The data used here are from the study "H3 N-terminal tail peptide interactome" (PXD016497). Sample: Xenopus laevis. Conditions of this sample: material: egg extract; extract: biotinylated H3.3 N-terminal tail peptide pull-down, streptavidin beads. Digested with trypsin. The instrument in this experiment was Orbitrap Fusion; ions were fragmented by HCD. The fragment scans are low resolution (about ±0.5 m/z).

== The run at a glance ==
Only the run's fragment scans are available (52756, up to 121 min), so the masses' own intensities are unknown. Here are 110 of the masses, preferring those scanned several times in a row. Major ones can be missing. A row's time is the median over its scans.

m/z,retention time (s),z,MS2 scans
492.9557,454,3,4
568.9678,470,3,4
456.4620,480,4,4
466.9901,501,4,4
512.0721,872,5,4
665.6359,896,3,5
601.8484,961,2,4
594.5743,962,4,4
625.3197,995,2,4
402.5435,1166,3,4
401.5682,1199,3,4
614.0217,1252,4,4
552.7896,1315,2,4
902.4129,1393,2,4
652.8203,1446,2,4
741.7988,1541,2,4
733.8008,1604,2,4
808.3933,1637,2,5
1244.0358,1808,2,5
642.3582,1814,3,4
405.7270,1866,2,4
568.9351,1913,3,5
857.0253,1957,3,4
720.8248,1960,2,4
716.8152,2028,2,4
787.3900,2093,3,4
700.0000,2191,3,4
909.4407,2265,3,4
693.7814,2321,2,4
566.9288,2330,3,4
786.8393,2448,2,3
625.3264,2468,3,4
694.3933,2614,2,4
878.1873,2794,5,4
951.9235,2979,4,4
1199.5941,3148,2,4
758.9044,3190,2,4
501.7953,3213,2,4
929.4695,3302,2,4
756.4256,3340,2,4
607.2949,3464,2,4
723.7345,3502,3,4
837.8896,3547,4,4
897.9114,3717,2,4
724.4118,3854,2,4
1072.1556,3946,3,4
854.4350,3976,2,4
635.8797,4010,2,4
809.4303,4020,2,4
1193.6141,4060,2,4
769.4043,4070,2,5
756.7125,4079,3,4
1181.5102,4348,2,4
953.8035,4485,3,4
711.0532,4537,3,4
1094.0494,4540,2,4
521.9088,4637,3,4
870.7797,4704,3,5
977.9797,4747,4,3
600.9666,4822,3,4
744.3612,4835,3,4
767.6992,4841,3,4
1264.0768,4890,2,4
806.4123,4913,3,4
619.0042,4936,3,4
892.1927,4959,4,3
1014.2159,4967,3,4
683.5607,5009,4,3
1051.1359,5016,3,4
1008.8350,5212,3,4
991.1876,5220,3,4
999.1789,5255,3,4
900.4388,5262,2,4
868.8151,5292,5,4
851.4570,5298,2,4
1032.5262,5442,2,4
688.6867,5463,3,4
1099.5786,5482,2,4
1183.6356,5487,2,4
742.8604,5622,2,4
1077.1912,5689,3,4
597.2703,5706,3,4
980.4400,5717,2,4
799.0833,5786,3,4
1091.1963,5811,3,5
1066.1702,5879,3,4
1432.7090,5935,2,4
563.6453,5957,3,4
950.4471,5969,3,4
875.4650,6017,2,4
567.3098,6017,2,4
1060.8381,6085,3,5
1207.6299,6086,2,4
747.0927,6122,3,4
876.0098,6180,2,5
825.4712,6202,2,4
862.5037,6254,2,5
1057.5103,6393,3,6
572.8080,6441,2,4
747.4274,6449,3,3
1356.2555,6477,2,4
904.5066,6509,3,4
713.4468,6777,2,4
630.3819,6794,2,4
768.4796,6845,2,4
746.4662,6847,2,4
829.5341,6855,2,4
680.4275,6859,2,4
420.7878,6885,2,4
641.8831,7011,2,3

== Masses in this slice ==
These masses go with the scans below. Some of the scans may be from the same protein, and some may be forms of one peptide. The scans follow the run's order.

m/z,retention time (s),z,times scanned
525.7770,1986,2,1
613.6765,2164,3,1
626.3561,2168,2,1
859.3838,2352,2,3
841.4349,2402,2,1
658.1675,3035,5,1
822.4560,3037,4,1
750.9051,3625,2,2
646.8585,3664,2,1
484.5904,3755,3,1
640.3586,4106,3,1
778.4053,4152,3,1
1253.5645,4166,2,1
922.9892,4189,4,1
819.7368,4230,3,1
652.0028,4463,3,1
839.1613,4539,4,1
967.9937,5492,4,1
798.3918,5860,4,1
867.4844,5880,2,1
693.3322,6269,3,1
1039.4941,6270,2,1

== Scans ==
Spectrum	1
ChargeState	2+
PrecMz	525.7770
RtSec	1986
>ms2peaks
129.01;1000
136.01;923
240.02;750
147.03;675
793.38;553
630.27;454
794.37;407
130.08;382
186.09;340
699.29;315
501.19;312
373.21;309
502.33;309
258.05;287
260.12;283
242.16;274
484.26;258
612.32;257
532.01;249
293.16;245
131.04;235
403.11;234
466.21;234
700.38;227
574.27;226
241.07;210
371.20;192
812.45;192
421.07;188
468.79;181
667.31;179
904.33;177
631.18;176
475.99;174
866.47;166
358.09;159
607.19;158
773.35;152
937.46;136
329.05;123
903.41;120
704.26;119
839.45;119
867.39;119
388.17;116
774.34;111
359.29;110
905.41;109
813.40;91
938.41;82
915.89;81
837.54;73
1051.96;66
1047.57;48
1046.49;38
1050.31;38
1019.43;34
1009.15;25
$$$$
Assignments:
* 129.01 = y1-18
* 136.01 = Y immonium
* 147.03 = y1
* 240.02 = b2-18
* 242.16 = y2-18
* 258.05 = b2
* 260.12 = y2
* 373.21 = y3
* 403.11 = b3-18
* 421.07 = b3
* 484.26 = y4-17
* 501.19 = y4
* 612.32 = y5-18
* 630.27 = y5
* 631.18 = y5 M+1
* 773.35 = b6-18
* 793.38 = y6
* 903.41 = y7-18
* 904.33 = b7
* 905.41 = b7 M+1
Candidates, best first:
1. EQYEQLLK (0.99)

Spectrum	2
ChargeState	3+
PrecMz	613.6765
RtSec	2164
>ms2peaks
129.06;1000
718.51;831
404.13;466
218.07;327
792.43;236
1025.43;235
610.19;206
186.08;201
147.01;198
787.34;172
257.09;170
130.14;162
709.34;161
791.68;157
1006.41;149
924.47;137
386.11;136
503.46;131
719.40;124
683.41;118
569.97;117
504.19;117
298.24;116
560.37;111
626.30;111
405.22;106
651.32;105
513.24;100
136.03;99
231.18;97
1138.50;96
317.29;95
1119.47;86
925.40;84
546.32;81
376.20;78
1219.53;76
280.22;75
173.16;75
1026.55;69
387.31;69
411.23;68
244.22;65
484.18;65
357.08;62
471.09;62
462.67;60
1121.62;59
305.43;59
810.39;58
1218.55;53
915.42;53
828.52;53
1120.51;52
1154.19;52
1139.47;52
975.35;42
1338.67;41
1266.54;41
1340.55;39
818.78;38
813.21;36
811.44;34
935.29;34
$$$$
Assignments:
* 147.01 = y1
* 218.07 = y2
* 257.09 = b3
* 317.29 = y3
* 376.20 = a4
* 386.11 = b4-18
* 404.13 = b4
* 405.22 = b4 M+1
* 462.67 = y8^2+
* 484.18 = b5-17
* 504.19 = y9-18^2+
* 513.24 = y9^2+
* 569.97 = y10^2+
* 626.30 = y11^2+
* 709.34 = y13-18^2+
* 718.51 = y13^2+
* 787.34 = y7
* 792.43 = y14^2+
* 915.42 = b9
* 924.47 = y8
* 925.40 = y8 M+1
* 1025.43 = y9
* 1026.55 = y9 M+1
* 1138.50 = y10
* 1139.47 = y10 M+1
* 1338.67 = y12
Candidates, best first:
1. AGKFPSLLTHNENLVAK (0.99)

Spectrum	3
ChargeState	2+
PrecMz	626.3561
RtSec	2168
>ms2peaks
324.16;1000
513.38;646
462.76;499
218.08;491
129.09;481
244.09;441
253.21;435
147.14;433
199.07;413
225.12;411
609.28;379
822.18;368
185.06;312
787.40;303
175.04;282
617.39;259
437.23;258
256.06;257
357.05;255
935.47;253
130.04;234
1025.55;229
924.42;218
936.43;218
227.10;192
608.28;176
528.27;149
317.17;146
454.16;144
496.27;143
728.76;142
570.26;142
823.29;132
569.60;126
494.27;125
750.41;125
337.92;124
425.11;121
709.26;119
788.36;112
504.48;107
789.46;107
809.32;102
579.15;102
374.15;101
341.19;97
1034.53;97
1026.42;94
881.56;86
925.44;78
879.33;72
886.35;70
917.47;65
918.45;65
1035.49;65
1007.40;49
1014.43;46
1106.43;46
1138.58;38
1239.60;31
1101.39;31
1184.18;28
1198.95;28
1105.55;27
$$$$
Against scan 2, the neutral mass is about 587.31 Da lighter. Shared peaks include that scan's y3, y7, y8, y8^2+, y9, y9^2+, y10 and y10^2+.
Assignments:
* 129.09 = y1-18
* 147.14 = y1
* 199.07 = a2
* 218.08 = y2
* 227.10 = b2
* 317.17 = y3
* 437.23 = a4
* 462.76 = y8^2+
* 513.38 = y9^2+
* 570.26 = y10^2+
* 579.15 = b5
* 617.39 = p-18^2+
* 787.40 = y7
* 788.36 = y7 M+1
* 917.47 = b8-18
* 924.42 = y8
* 925.44 = y8 M+1
* 935.47 = b8
* 1007.40 = y9-18
* 1025.55 = y9
* 1026.42 = y9 M+1
* 1034.53 = b9
* 1035.49 = b9 M+1
* 1105.55 = b10
* 1138.58 = y10
Candidates, best first:
1. LLTHNENLVAK (0.99)

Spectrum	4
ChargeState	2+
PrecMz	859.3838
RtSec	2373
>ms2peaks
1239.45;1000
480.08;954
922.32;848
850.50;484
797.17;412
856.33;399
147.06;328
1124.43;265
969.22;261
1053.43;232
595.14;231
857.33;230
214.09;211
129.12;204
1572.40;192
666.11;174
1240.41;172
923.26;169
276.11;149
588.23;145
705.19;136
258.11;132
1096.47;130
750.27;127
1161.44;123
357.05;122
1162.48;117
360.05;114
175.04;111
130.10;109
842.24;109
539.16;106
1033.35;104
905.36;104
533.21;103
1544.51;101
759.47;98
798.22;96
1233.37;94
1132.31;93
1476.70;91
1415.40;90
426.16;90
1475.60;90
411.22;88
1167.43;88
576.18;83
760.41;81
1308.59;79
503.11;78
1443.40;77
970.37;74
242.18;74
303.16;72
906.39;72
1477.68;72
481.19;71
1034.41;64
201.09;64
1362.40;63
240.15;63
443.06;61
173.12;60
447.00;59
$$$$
Assignments:
* 129.12 = y1-18
* 147.06 = y1
* 303.16 = b2
* 360.05 = y3-17
* 533.21 = y4
* 759.47 = y6
* 850.50 = p-18^2+
* 856.33 = y7
* 857.33 = y7 M+1
* 969.22 = y8
* 970.37 = y8 M+1
* 1167.43 = b10-18 or y10-18
* 1415.40 = y12
* 1544.51 = y13
Candidates, best first:
1. (ac)-MEDDTDLPPERETK (0.95)

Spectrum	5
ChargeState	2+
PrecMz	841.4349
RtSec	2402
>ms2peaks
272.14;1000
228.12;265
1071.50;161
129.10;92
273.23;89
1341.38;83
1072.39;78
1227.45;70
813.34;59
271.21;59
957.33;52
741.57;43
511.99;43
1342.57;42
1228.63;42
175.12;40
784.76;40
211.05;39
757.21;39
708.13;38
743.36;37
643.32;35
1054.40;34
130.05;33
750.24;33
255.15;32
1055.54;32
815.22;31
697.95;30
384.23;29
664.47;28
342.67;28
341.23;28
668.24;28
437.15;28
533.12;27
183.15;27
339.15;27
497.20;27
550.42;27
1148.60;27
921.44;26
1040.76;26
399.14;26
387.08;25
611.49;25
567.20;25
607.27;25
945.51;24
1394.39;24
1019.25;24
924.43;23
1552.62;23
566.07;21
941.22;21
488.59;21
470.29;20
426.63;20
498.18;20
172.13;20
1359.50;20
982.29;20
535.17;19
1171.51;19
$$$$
Assignments:
* 175.12 = y1
* 211.05 = b2-17
* 228.12 = b2
* 255.15 = y2-17
* 272.14 = y2
* 341.23 = b3
* 387.08 = y3
* 437.15 = b4-18
* 567.20 = y5-18
* 957.33 = y9
* 1054.40 = y10-17
* 1071.50 = y10
* 1072.39 = y10 M+1
* 1227.45 = y12
* 1228.63 = y12 M+1
* 1341.38 = y13
* 1342.57 = y13 M+1
Candidates, best first:
1. ININGVNNSNGVVDPR (0.99)

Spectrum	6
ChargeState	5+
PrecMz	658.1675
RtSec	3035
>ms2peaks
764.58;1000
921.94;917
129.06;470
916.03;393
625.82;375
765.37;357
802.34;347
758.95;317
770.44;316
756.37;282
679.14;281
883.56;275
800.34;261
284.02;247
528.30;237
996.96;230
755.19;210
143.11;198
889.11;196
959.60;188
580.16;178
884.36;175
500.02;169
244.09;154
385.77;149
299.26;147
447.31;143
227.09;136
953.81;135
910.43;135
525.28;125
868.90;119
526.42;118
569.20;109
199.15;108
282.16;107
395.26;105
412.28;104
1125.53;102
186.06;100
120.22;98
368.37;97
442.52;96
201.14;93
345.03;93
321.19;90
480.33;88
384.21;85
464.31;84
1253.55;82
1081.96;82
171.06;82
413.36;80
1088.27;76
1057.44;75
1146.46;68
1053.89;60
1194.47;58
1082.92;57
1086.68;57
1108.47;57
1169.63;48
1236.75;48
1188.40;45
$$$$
Assignments:
* 120.22 = F immonium
* 129.06 = y1-18
* 186.06 = b2
* 244.09 = y2
* 282.16 = b3-17
* 299.26 = b3
* 385.77 = y6^2+
* 395.26 = b4-17
* 412.28 = b4
* 442.52 = y7^2+
* 525.28 = b5
* 528.30 = y4
* 625.82 = b11^2+
* 756.37 = b13^2+
* 764.58 = b20^3+
* 770.44 = y6
* 800.34 = b14^2+
* 802.34 = b21^3+
* 883.56 = y7
* 921.94 = y23^3+
* 996.96 = y25^3+
* 1053.89 = y27^3+
* 1081.96 = b19^2+
* 1125.53 = y9
* 1146.46 = b20^2+
* 1236.75 = y10-17
Candidates, best first:
1. KGIIIPERETLFNSLANHQEIINQQRPK (0.99)

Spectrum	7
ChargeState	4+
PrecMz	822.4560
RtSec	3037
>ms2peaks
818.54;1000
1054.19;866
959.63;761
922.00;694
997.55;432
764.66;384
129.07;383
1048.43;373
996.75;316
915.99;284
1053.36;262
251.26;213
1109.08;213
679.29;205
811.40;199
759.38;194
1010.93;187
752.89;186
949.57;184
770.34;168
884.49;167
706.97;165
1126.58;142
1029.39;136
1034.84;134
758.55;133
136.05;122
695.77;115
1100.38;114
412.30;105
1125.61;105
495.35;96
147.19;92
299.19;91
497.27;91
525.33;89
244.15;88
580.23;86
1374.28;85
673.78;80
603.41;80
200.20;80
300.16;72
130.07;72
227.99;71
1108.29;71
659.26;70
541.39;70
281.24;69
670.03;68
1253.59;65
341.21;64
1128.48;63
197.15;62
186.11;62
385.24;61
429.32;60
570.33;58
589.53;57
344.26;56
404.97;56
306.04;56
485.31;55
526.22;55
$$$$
The same neutral mass as scan 6, in a different charge state and at about the same time. Shared peaks include that scan's b2, b3, b4, b5, b20^3+, y2, y6 and y9.
Assignments:
* 129.07 = y1-18
* 147.19 = y1
* 186.11 = b2
* 244.15 = y2
* 281.24 = b3-18
* 299.19 = b3
* 412.30 = b4
* 525.33 = b5
* 695.77 = y11^2+
* 752.89 = y12^2+
* 764.66 = b20^3+
* 770.34 = y6
* 959.63 = y24^3+
* 996.75 = y8
* 1034.84 = y26^3+
* 1125.61 = y9
* 1126.58 = y19^2+
* 1253.59 = y10
Candidates, best first:
1. KGIIIPERETLFNSLANHQEIINQQRPK (0.99)

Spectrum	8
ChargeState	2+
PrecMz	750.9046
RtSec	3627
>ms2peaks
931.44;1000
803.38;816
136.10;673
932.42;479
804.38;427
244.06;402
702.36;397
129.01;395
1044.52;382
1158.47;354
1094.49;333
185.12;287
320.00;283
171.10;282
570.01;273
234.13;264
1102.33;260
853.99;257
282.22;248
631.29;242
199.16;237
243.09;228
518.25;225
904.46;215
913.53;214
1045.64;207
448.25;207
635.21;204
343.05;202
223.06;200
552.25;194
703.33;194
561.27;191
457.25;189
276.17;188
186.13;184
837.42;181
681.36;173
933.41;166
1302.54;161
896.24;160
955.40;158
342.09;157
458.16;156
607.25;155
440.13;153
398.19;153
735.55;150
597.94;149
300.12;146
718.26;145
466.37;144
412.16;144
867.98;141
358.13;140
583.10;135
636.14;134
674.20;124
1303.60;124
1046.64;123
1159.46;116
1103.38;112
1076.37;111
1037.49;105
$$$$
Assignments:
* 276.17 = y2
* 343.05 = b3
* 440.13 = b4-17
* 457.25 = b4 or y8-18^2+
* 466.37 = y8^2+
* 518.25 = y4
* 552.25 = b5-18
* 631.29 = y5
* 702.36 = y6
* 703.33 = y6 M+1
* 803.38 = y7
* 804.38 = y7 M+1
* 931.44 = y8
* 932.42 = y8 M+1
* 955.40 = a9
* 1044.52 = y9
* 1045.64 = y9 M+1
* 1094.49 = b10-18
* 1158.47 = y10
* 1159.46 = y10 M+1
Candidates, best first:
1. VDQNLQTALELTR (0.99)

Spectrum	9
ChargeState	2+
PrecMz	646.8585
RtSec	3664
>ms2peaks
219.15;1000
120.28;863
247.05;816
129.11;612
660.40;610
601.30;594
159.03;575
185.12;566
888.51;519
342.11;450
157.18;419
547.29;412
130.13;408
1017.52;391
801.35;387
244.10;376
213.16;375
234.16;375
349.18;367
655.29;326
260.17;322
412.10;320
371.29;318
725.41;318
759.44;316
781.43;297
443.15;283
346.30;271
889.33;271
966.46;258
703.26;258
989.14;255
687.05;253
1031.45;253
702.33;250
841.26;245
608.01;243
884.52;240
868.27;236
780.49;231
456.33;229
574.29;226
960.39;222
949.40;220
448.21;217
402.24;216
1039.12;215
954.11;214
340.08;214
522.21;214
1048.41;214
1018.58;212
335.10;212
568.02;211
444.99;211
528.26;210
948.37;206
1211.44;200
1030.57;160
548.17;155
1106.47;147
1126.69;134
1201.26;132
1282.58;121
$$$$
Assignments:
* 129.11 = b2 or y1-18
* 349.18 = y3
* 444.99 = y8^2+
* 448.21 = y4
* 547.29 = y5
* 548.17 = y5 M+1
* 660.40 = y6
* 759.44 = y7
* 888.51 = y8
* 889.33 = y8 M+1
* 1017.52 = y9
* 1018.58 = y9 M+1
Candidates, best first:
1. AGFEEVIVVTTK (0.99)

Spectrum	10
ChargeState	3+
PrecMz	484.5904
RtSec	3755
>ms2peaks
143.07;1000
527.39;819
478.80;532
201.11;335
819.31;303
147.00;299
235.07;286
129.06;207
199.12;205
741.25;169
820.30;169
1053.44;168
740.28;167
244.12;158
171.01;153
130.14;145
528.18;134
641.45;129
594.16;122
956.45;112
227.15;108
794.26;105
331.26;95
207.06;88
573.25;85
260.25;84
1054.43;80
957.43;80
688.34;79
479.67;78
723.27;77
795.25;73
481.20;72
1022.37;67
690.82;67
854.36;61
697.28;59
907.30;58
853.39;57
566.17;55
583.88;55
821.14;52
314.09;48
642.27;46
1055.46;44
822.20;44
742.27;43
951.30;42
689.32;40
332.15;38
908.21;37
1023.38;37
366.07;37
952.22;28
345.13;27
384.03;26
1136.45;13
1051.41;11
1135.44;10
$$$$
Assignments:
* 129.06 = y1-18
* 143.07 = a2
* 147.00 = y1
* 171.01 = b2
* 260.25 = y2
* 314.09 = y3-17
* 331.26 = y3
* 527.39 = y9^2+
* 573.25 = y5
* 583.88 = y10^2+
* 641.45 = y11^2+
* 688.34 = y6
* 689.32 = y6 M+1
* 690.82 = y12^2+
* 819.31 = y7
* 820.30 = y7 M+1
* 956.45 = y8
* 957.43 = y8 M+1
* 1053.44 = y9
* 1054.43 = y9 M+1
Candidates, best first:
1. AVDLPHMDIEALK (0.99)

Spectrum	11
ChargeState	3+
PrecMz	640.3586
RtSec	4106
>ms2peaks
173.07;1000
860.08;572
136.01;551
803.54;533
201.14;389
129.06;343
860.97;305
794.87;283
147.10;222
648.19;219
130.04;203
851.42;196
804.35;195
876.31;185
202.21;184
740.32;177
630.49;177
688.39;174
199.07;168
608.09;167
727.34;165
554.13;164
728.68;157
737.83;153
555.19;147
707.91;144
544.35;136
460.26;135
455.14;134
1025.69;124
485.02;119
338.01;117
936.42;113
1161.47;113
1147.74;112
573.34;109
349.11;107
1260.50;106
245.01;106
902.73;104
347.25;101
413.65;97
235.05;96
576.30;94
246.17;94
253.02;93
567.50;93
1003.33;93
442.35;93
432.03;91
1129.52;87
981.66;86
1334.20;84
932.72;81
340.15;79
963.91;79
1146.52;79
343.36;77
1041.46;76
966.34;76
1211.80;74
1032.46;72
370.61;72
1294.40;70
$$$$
Assignments:
* 129.06 = y1-18
* 147.10 = y1
* 173.07 = a2
* 201.14 = b2
* 343.36 = a4
* 347.25 = y3
* 370.61 = b7^2+
* 442.35 = y4-18 or a5
* 460.26 = y4
* 688.39 = y6
* 740.32 = b7
* 803.54 = y14^2+
* 860.08 = y15^2+
* 936.42 = y8
* 966.34 = b9-17
* 1032.46 = y9-18
Candidates, best first:
1. SLIGVRNENTFLDLTVK (0.99)

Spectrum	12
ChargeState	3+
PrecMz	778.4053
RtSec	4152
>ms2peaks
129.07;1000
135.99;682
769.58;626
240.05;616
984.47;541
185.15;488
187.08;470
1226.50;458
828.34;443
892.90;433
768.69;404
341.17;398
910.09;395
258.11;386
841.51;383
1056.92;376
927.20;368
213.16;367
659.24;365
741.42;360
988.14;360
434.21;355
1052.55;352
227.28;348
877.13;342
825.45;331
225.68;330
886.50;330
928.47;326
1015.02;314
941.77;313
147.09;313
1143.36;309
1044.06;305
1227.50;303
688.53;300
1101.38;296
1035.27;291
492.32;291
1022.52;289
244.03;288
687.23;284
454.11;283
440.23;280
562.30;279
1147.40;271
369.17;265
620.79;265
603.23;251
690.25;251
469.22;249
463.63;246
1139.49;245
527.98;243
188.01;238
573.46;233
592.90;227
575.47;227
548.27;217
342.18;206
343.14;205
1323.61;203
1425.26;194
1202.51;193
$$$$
Assignments:
* 129.07 = y1-18
* 135.99 = Y immonium
* 147.09 = y1
* 185.15 = a2
* 213.16 = b2
* 341.17 = b3
* 434.21 = y3
* 469.22 = b4
* 548.27 = y10-17^2+ or y10-18^2+
* 687.23 = y12^2+
* 741.42 = y6
* 768.69 = y13^2+
* 828.34 = y7
* 984.47 = y9
* 1226.50 = y11
* 1227.50 = y11 M+1
Candidates, best first:
1. VLQQTLNYFNQGVSHAVTWK (0.99)

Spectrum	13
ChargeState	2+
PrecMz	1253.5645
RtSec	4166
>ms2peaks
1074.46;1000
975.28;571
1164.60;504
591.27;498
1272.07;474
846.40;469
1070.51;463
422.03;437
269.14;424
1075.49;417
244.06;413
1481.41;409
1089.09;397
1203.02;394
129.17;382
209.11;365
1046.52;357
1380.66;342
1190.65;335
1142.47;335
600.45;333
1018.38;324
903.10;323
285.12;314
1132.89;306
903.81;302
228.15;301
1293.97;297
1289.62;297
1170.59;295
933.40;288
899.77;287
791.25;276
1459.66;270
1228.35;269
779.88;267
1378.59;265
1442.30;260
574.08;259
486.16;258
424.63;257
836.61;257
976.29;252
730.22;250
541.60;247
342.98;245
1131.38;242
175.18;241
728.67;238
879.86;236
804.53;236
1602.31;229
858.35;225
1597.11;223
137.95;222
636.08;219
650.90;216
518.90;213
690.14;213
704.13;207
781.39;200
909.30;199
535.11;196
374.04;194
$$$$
Assignments:
* 129.17 = y1-18
* 269.14 = b3
* 591.27 = y6
* 690.14 = y7
* 791.25 = y8
* 1070.51 = b11
* 1074.46 = y10
* 1075.49 = y10 M+1
Candidates, best first:
1. NGPSTPNDGDDFVDPWTVQTGSAK with an M+1 precursor (0.90)

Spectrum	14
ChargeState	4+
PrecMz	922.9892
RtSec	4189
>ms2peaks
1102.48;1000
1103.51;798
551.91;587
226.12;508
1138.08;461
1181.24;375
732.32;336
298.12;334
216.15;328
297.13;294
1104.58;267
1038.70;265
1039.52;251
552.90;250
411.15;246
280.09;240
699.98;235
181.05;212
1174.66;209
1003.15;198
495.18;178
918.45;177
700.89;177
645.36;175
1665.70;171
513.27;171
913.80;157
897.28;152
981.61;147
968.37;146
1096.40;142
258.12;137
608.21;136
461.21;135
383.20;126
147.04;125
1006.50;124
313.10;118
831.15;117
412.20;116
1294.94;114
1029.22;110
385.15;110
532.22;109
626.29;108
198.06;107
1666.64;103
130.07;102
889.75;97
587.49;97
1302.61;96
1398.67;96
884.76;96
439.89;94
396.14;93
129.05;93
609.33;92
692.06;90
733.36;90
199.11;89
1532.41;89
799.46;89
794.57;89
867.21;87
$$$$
Assignments:
* 129.05 = y1-18
* 130.07 = y1-17
* 147.04 = y1
* 198.06 = b2-18
* 216.15 = b2
* 258.12 = y2-17
* 313.10 = b3
* 396.14 = b4-18
* 461.21 = y4
* 495.18 = b5-18
* 513.27 = b5
* 532.22 = y5
* 551.91 = y11^2+
* 587.49 = y12^2+
* 608.21 = b6-18
* 626.29 = b6
* 645.36 = y6
* 699.98 = y14^2+
* 732.32 = y7
* 733.36 = y7 M+1
* 918.45 = y9
* 968.37 = b18^2+
* 1096.40 = b11
* 1102.48 = y11
* 1103.51 = y11 M+1
* 1174.66 = y23-18^2+
* 1398.67 = y14
* 1532.41 = y30^2+
Candidates, best first:
1. SQPTVLPSQASVQPNRPFAVDAPQAPSSVSIASVQK (0.90)

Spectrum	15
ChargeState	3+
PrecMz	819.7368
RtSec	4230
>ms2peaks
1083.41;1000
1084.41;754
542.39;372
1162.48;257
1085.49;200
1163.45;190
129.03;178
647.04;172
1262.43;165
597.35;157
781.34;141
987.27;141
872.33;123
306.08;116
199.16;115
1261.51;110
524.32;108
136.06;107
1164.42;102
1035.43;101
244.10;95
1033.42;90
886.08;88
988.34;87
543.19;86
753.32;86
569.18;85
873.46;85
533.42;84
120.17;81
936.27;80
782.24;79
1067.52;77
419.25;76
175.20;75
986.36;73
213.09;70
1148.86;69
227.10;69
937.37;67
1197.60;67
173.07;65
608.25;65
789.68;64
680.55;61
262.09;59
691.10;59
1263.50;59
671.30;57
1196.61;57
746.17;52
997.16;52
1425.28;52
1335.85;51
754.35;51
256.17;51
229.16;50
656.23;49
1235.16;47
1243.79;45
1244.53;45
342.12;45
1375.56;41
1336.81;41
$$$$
Assignments:
* 120.17 = F immonium
* 136.06 = Y immonium
* 199.16 = a2
* 227.10 = b2
* 244.10 = y2-18
* 262.09 = y2
* 342.12 = b3
* 524.32 = y4
* 542.39 = y9^2+
* 656.23 = b6
* 671.30 = y5
* 753.32 = b7-18
* 872.33 = y7
* 873.46 = y7 M+1
* 986.36 = y8
* 1033.42 = b9
* 1083.41 = y9
* 1084.41 = y9 M+1
* 1162.48 = b10
* 1163.45 = b10 M+1
* 1196.61 = y10
* 1244.53 = b11-17
* 1261.51 = b11
Candidates, best first:
1. IIDKEGDDFEVIPNSNFYVSR (0.99)

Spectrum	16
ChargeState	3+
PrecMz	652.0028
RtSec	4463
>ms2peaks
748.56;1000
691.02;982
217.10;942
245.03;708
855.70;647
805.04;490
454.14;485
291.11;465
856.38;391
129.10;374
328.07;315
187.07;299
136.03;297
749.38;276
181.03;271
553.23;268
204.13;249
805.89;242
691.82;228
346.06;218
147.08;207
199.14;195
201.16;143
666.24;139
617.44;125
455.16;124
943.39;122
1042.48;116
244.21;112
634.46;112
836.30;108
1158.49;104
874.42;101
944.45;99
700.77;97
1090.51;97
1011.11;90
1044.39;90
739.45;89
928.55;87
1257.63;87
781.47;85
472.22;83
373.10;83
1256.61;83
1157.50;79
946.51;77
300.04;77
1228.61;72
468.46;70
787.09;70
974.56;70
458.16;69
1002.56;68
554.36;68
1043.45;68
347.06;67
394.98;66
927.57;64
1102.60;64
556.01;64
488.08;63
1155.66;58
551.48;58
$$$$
Assignments:
* 129.10 = y1-18
* 136.03 = Y immonium
* 147.08 = y1
* 187.07 = y2-17
* 204.13 = y2
* 217.10 = a2
* 245.03 = b2
* 291.11 = y3
* 328.07 = b3-18
* 346.06 = b3
* 454.14 = y4
* 455.16 = y4 M+1
* 553.23 = y5
* 554.36 = y5 M+1
* 617.44 = y12^2+
* 666.24 = y6
* 691.02 = y13^2+
* 739.45 = y14-18^2+
* 748.56 = y14^2+
* 805.04 = y15^2+
* 836.30 = y8
* 855.70 = y16^2+
* 1002.56 = y10-18
* 1157.50 = b11-18
* 1158.49 = b11-17
Candidates, best first:
1. DETIDFRGPSGLLVYSGK (0.99)

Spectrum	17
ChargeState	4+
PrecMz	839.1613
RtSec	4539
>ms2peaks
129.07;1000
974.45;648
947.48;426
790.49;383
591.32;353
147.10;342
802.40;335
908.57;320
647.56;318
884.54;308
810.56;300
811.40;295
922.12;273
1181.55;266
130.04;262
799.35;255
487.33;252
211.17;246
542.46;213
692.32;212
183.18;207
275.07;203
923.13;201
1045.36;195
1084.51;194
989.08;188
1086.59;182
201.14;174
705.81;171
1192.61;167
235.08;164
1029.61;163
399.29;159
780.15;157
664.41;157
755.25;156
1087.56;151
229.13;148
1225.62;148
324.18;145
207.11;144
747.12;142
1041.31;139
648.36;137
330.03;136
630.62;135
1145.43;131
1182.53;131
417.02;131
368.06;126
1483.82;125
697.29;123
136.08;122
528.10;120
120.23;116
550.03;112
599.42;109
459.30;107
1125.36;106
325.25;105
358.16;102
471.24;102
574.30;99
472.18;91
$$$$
Assignments:
* 129.07 = y1-18
* 147.10 = y1
* 207.11 = a2
* 235.08 = b2
* 275.07 = y2
* 330.03 = b3-18
* 459.30 = y4
* 591.32 = y10^2+
* 692.32 = a7
* 755.25 = y20^3+ or y13^2+
* 790.49 = y14^2+
* 799.35 = y7-17
* 947.48 = y8
* 1084.51 = y9
* 1181.55 = y10
* 1182.53 = y10 M+1
* 1483.82 = b27^2+
Candidates, best first:
1. FSLCVLGDQQHCDEAKAVDLPHMDIEALKK (0.90)

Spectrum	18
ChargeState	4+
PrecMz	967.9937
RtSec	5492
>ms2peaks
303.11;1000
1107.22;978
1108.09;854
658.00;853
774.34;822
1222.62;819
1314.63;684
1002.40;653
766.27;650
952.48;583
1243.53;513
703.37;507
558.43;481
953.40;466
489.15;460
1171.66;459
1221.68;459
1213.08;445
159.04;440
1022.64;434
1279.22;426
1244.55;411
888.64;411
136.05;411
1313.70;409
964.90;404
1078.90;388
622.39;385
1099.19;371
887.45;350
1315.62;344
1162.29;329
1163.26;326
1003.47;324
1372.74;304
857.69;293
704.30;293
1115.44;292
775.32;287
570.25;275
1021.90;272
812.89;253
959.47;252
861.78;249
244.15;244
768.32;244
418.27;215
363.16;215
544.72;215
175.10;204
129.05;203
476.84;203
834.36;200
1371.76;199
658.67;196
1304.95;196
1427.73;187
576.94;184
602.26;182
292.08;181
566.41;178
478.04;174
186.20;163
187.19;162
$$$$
Assignments:
* 136.05 = Y immonium
* 159.04 = W immonium
* 175.10 = y1
* 303.11 = y2
* 418.27 = y3
* 476.84 = b8^2+
* 489.15 = y4
* 558.43 = b9^2+
* 570.25 = b5
* 602.26 = y5
* 622.39 = b10^2+ or y11^2+
* 658.00 = b11^2+
* 703.37 = y6
* 704.30 = y6 M+1
* 766.27 = b7
* 774.34 = y7
* 775.32 = y7 M+1
* 857.69 = b15^2+
* 887.45 = y8
* 952.48 = b8
* 964.90 = y17^2+
* 1002.40 = y9
* 1003.47 = y9 M+1
* 1021.90 = y18^2+
* 1078.90 = y19^2+
* 1107.22 = y20^2+
* 1115.44 = b9
* 1221.68 = y22^2+
* 1243.53 = b10 or y11
* 1313.70 = b23^2+ or y24^2+
* 1314.63 = b11
* 1315.62 = b11 M+1
* 1371.76 = y12
* 1427.73 = b12
Candidates, best first:
1. LQGRDPVWYQALTQGLNEDQGKQLQDIATLADQR (0.99)

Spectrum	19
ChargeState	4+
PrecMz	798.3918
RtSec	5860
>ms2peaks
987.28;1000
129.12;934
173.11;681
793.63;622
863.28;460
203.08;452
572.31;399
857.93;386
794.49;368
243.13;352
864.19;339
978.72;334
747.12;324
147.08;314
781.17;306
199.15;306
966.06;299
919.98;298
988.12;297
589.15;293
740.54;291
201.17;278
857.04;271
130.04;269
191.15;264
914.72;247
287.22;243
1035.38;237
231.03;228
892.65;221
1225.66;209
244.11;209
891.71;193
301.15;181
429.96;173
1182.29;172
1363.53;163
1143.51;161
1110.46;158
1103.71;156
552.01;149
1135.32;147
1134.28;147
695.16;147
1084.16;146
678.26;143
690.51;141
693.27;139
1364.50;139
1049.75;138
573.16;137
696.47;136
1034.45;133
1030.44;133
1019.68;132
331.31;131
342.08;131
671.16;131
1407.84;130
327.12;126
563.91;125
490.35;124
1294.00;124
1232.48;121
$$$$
Assignments:
* 129.12 = y1-18
* 147.08 = y1
* 203.08 = a2
* 231.03 = b2
* 490.35 = b5
* 572.31 = y15^3+
* 678.26 = y12^2+
* 690.51 = y18^3+
* 793.63 = y14^2+
* 857.93 = y15^2+
* 863.28 = y22^3+
* 919.98 = y24^3+
* 978.72 = y17^2+
* 987.28 = y26^3+
* 1030.44 = y27^3+
* 1035.38 = y18^2+
* 1182.29 = y20^2+
* 1225.66 = y21^2+
* 1294.00 = y22^2+
* 1363.53 = b12
* 1364.50 = b12 M+1
Candidates, best first:
1. TESDGLHSFFLEIKETTESLRGEFSAMK with an M+1 precursor (0.99)

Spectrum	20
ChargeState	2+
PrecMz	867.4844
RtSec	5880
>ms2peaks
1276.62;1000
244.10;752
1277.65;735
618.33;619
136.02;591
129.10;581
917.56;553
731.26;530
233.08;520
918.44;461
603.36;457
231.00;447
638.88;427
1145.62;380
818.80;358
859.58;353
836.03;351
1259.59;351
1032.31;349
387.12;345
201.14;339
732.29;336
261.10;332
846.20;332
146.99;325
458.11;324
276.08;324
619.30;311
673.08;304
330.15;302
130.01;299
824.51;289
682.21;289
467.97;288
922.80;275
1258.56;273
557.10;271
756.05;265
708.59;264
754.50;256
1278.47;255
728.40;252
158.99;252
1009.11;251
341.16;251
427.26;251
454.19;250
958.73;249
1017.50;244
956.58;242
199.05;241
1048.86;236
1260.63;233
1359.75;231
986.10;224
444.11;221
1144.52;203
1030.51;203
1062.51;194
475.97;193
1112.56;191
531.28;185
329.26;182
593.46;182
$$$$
Assignments:
* 129.10 = y1-18
* 146.99 = y1
* 158.99 = W immonium
* 233.08 = a2
* 261.10 = b2
* 458.11 = b4-18
* 475.97 = b4
* 531.28 = y5
* 618.33 = y6
* 619.30 = y6 M+1
* 728.40 = y13-18^2+
* 731.26 = y7
* 917.56 = y8
* 1030.51 = y9
* 1144.52 = y10
* 1258.56 = y11
* 1359.75 = y12
Candidates, best first:
1. IFNTNNLWISLSAIK (0.99)

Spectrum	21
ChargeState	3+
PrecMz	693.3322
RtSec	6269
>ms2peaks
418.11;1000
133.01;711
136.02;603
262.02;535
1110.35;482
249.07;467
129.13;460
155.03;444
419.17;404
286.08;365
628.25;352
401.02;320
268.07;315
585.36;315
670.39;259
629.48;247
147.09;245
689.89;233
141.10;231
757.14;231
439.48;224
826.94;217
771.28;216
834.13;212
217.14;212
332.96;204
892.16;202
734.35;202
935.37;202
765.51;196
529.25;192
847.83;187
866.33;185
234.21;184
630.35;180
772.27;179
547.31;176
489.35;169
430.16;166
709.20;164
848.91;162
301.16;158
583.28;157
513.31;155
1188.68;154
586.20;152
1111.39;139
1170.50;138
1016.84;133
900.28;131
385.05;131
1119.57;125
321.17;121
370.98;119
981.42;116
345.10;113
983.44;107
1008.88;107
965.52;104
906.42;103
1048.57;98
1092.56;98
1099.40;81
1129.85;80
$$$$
Assignments:
* 133.01 = y1
* 262.02 = b2
* 321.17 = y3
* 332.96 = b3
* 401.02 = y4-17
* 418.11 = y4
* 430.16 = b4
* 529.25 = b5
* 586.20 = y6
* 628.25 = b6
* 689.89 = b13^2+
* 757.14 = y8
Candidates, best first:
1. FNAPVVPSTFNFGNPAPGMN (0.99)

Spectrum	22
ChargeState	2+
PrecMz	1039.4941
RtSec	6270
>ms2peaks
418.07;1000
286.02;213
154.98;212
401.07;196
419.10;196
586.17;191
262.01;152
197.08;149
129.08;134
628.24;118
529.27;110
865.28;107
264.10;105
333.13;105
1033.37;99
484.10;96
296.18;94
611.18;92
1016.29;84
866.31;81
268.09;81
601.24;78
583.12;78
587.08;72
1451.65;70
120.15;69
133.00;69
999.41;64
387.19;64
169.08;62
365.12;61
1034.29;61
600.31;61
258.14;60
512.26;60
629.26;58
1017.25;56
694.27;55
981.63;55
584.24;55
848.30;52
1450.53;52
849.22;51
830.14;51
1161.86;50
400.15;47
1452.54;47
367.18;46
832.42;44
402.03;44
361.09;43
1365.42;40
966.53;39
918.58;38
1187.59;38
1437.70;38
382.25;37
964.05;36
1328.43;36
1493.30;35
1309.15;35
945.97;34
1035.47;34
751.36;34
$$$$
The same neutral mass as scan 21, in a different charge state and at about the same time. The peaks in common include scan 21's b2, b3, b5, b6, y1, y4 and y6.
Assignments:
* 133.00 = y1
* 262.01 = b2
* 264.10 = y2
* 333.13 = b3
* 400.15 = y4-18
* 401.07 = y4-17
* 418.07 = y4
* 419.10 = y4 M+1
* 512.26 = b5-17
* 529.27 = b5
* 586.17 = y6
* 587.08 = y6 M+1
* 600.31 = a6
* 611.18 = b6-17
* 628.24 = b6
* 629.26 = b6 M+1
* 1450.53 = y14
Candidates, best first:
1. FNAPVVPSTFNFGNPAPGMN (0.90)

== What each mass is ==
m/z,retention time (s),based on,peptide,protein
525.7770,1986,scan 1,EQYEQLLK,gsta1.L
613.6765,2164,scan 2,AGKFPSLLTHNENLVAK,rpl10a
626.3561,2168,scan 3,LLTHNENLVAK,rpl10a
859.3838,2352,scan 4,(ac)-MEDDTDLPPERETK,nup214.L
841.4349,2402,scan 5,ININGVNNSNGVVDPR,ube2v1.S
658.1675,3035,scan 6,KGIIIPERETLFNSLANHQEIINQQRPK,nup214.L
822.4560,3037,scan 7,KGIIIPERETLFNSLANHQEIINQQRPK,nup214.L
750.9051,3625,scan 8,VDQNLQTALELTR,ipo7.L
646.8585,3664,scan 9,AGFEEVIVVTTK,eif2b3.L
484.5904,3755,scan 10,AVDLPHMDIEALK,rpl10a
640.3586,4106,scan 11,SLIGVRNENTFLDLTVK,UTP--glucose-1-phosphate uridylyltransferase (A0A974CVQ8)
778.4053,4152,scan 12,VLQQTLNYFNQGVSHAVTWK,ipo7.L
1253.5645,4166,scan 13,NGPSTPNDGDDFVDPWTVQTGSAK with an M+1 precursor,wars1.S
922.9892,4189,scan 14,SQPTVLPSQASVQPNRPFAVDAPQAPSSVSIASVQK,a variant or close relative of nup214.L
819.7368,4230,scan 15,IIDKEGDDFEVIPNSNFYVSR,smc4
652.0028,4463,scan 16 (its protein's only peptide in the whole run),DETIDFRGPSGLLVYSGK,cyb5r3.L (rests on one peptide)
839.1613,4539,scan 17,FSLCVLGDQQHCDEAKAVDLPHMDIEALKK,rpl10a
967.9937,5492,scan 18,LQGRDPVWYQALTQGLNEDQGKQLQDIATLADQR,ipo7.L
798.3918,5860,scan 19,TESDGLHSFFLEIKETTESLRGEFSAMK with an M+1 precursor,nup214.L
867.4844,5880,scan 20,IFNTNNLWISLSAIK,UTP--glucose-1-phosphate uridylyltransferase (A0A974CVQ8)
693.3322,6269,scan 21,FNAPVVPSTFNFGNPAPGMN,ipo7.L
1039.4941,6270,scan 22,FNAPVVPSTFNFGNPAPGMN,ipo7.L

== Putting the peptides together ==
- Scans 2, 3, 10 and 17: 4 peptides of Large ribosomal subunit protein uL1 (rpl10a, Q7ZYS8). These scans cover residues 63-92 and 131-147 of its 217 residues.
- Scans 4, 6, 7, 14 and 19: 4 peptides of Nuclear pore complex protein Nup214 (nup214.L, Q9PVZ2) or of its close relatives.
- Scans 8, 12, 18, 21 and 22: 4 peptides of Importin 7 L homeolog (ipo7.L, O42480). These scans cover residues 321-340, 490-502, 969-1002 and 1019-1038 of its 1038 residues.
- Scans 11 and 20: 2 peptides of UTP--glucose-1-phosphate uridylyltransferase (XELAEV_18026509mg, A0A974CVQ8). These scans cover residues 128-144 and 326-340 of its 508 residues.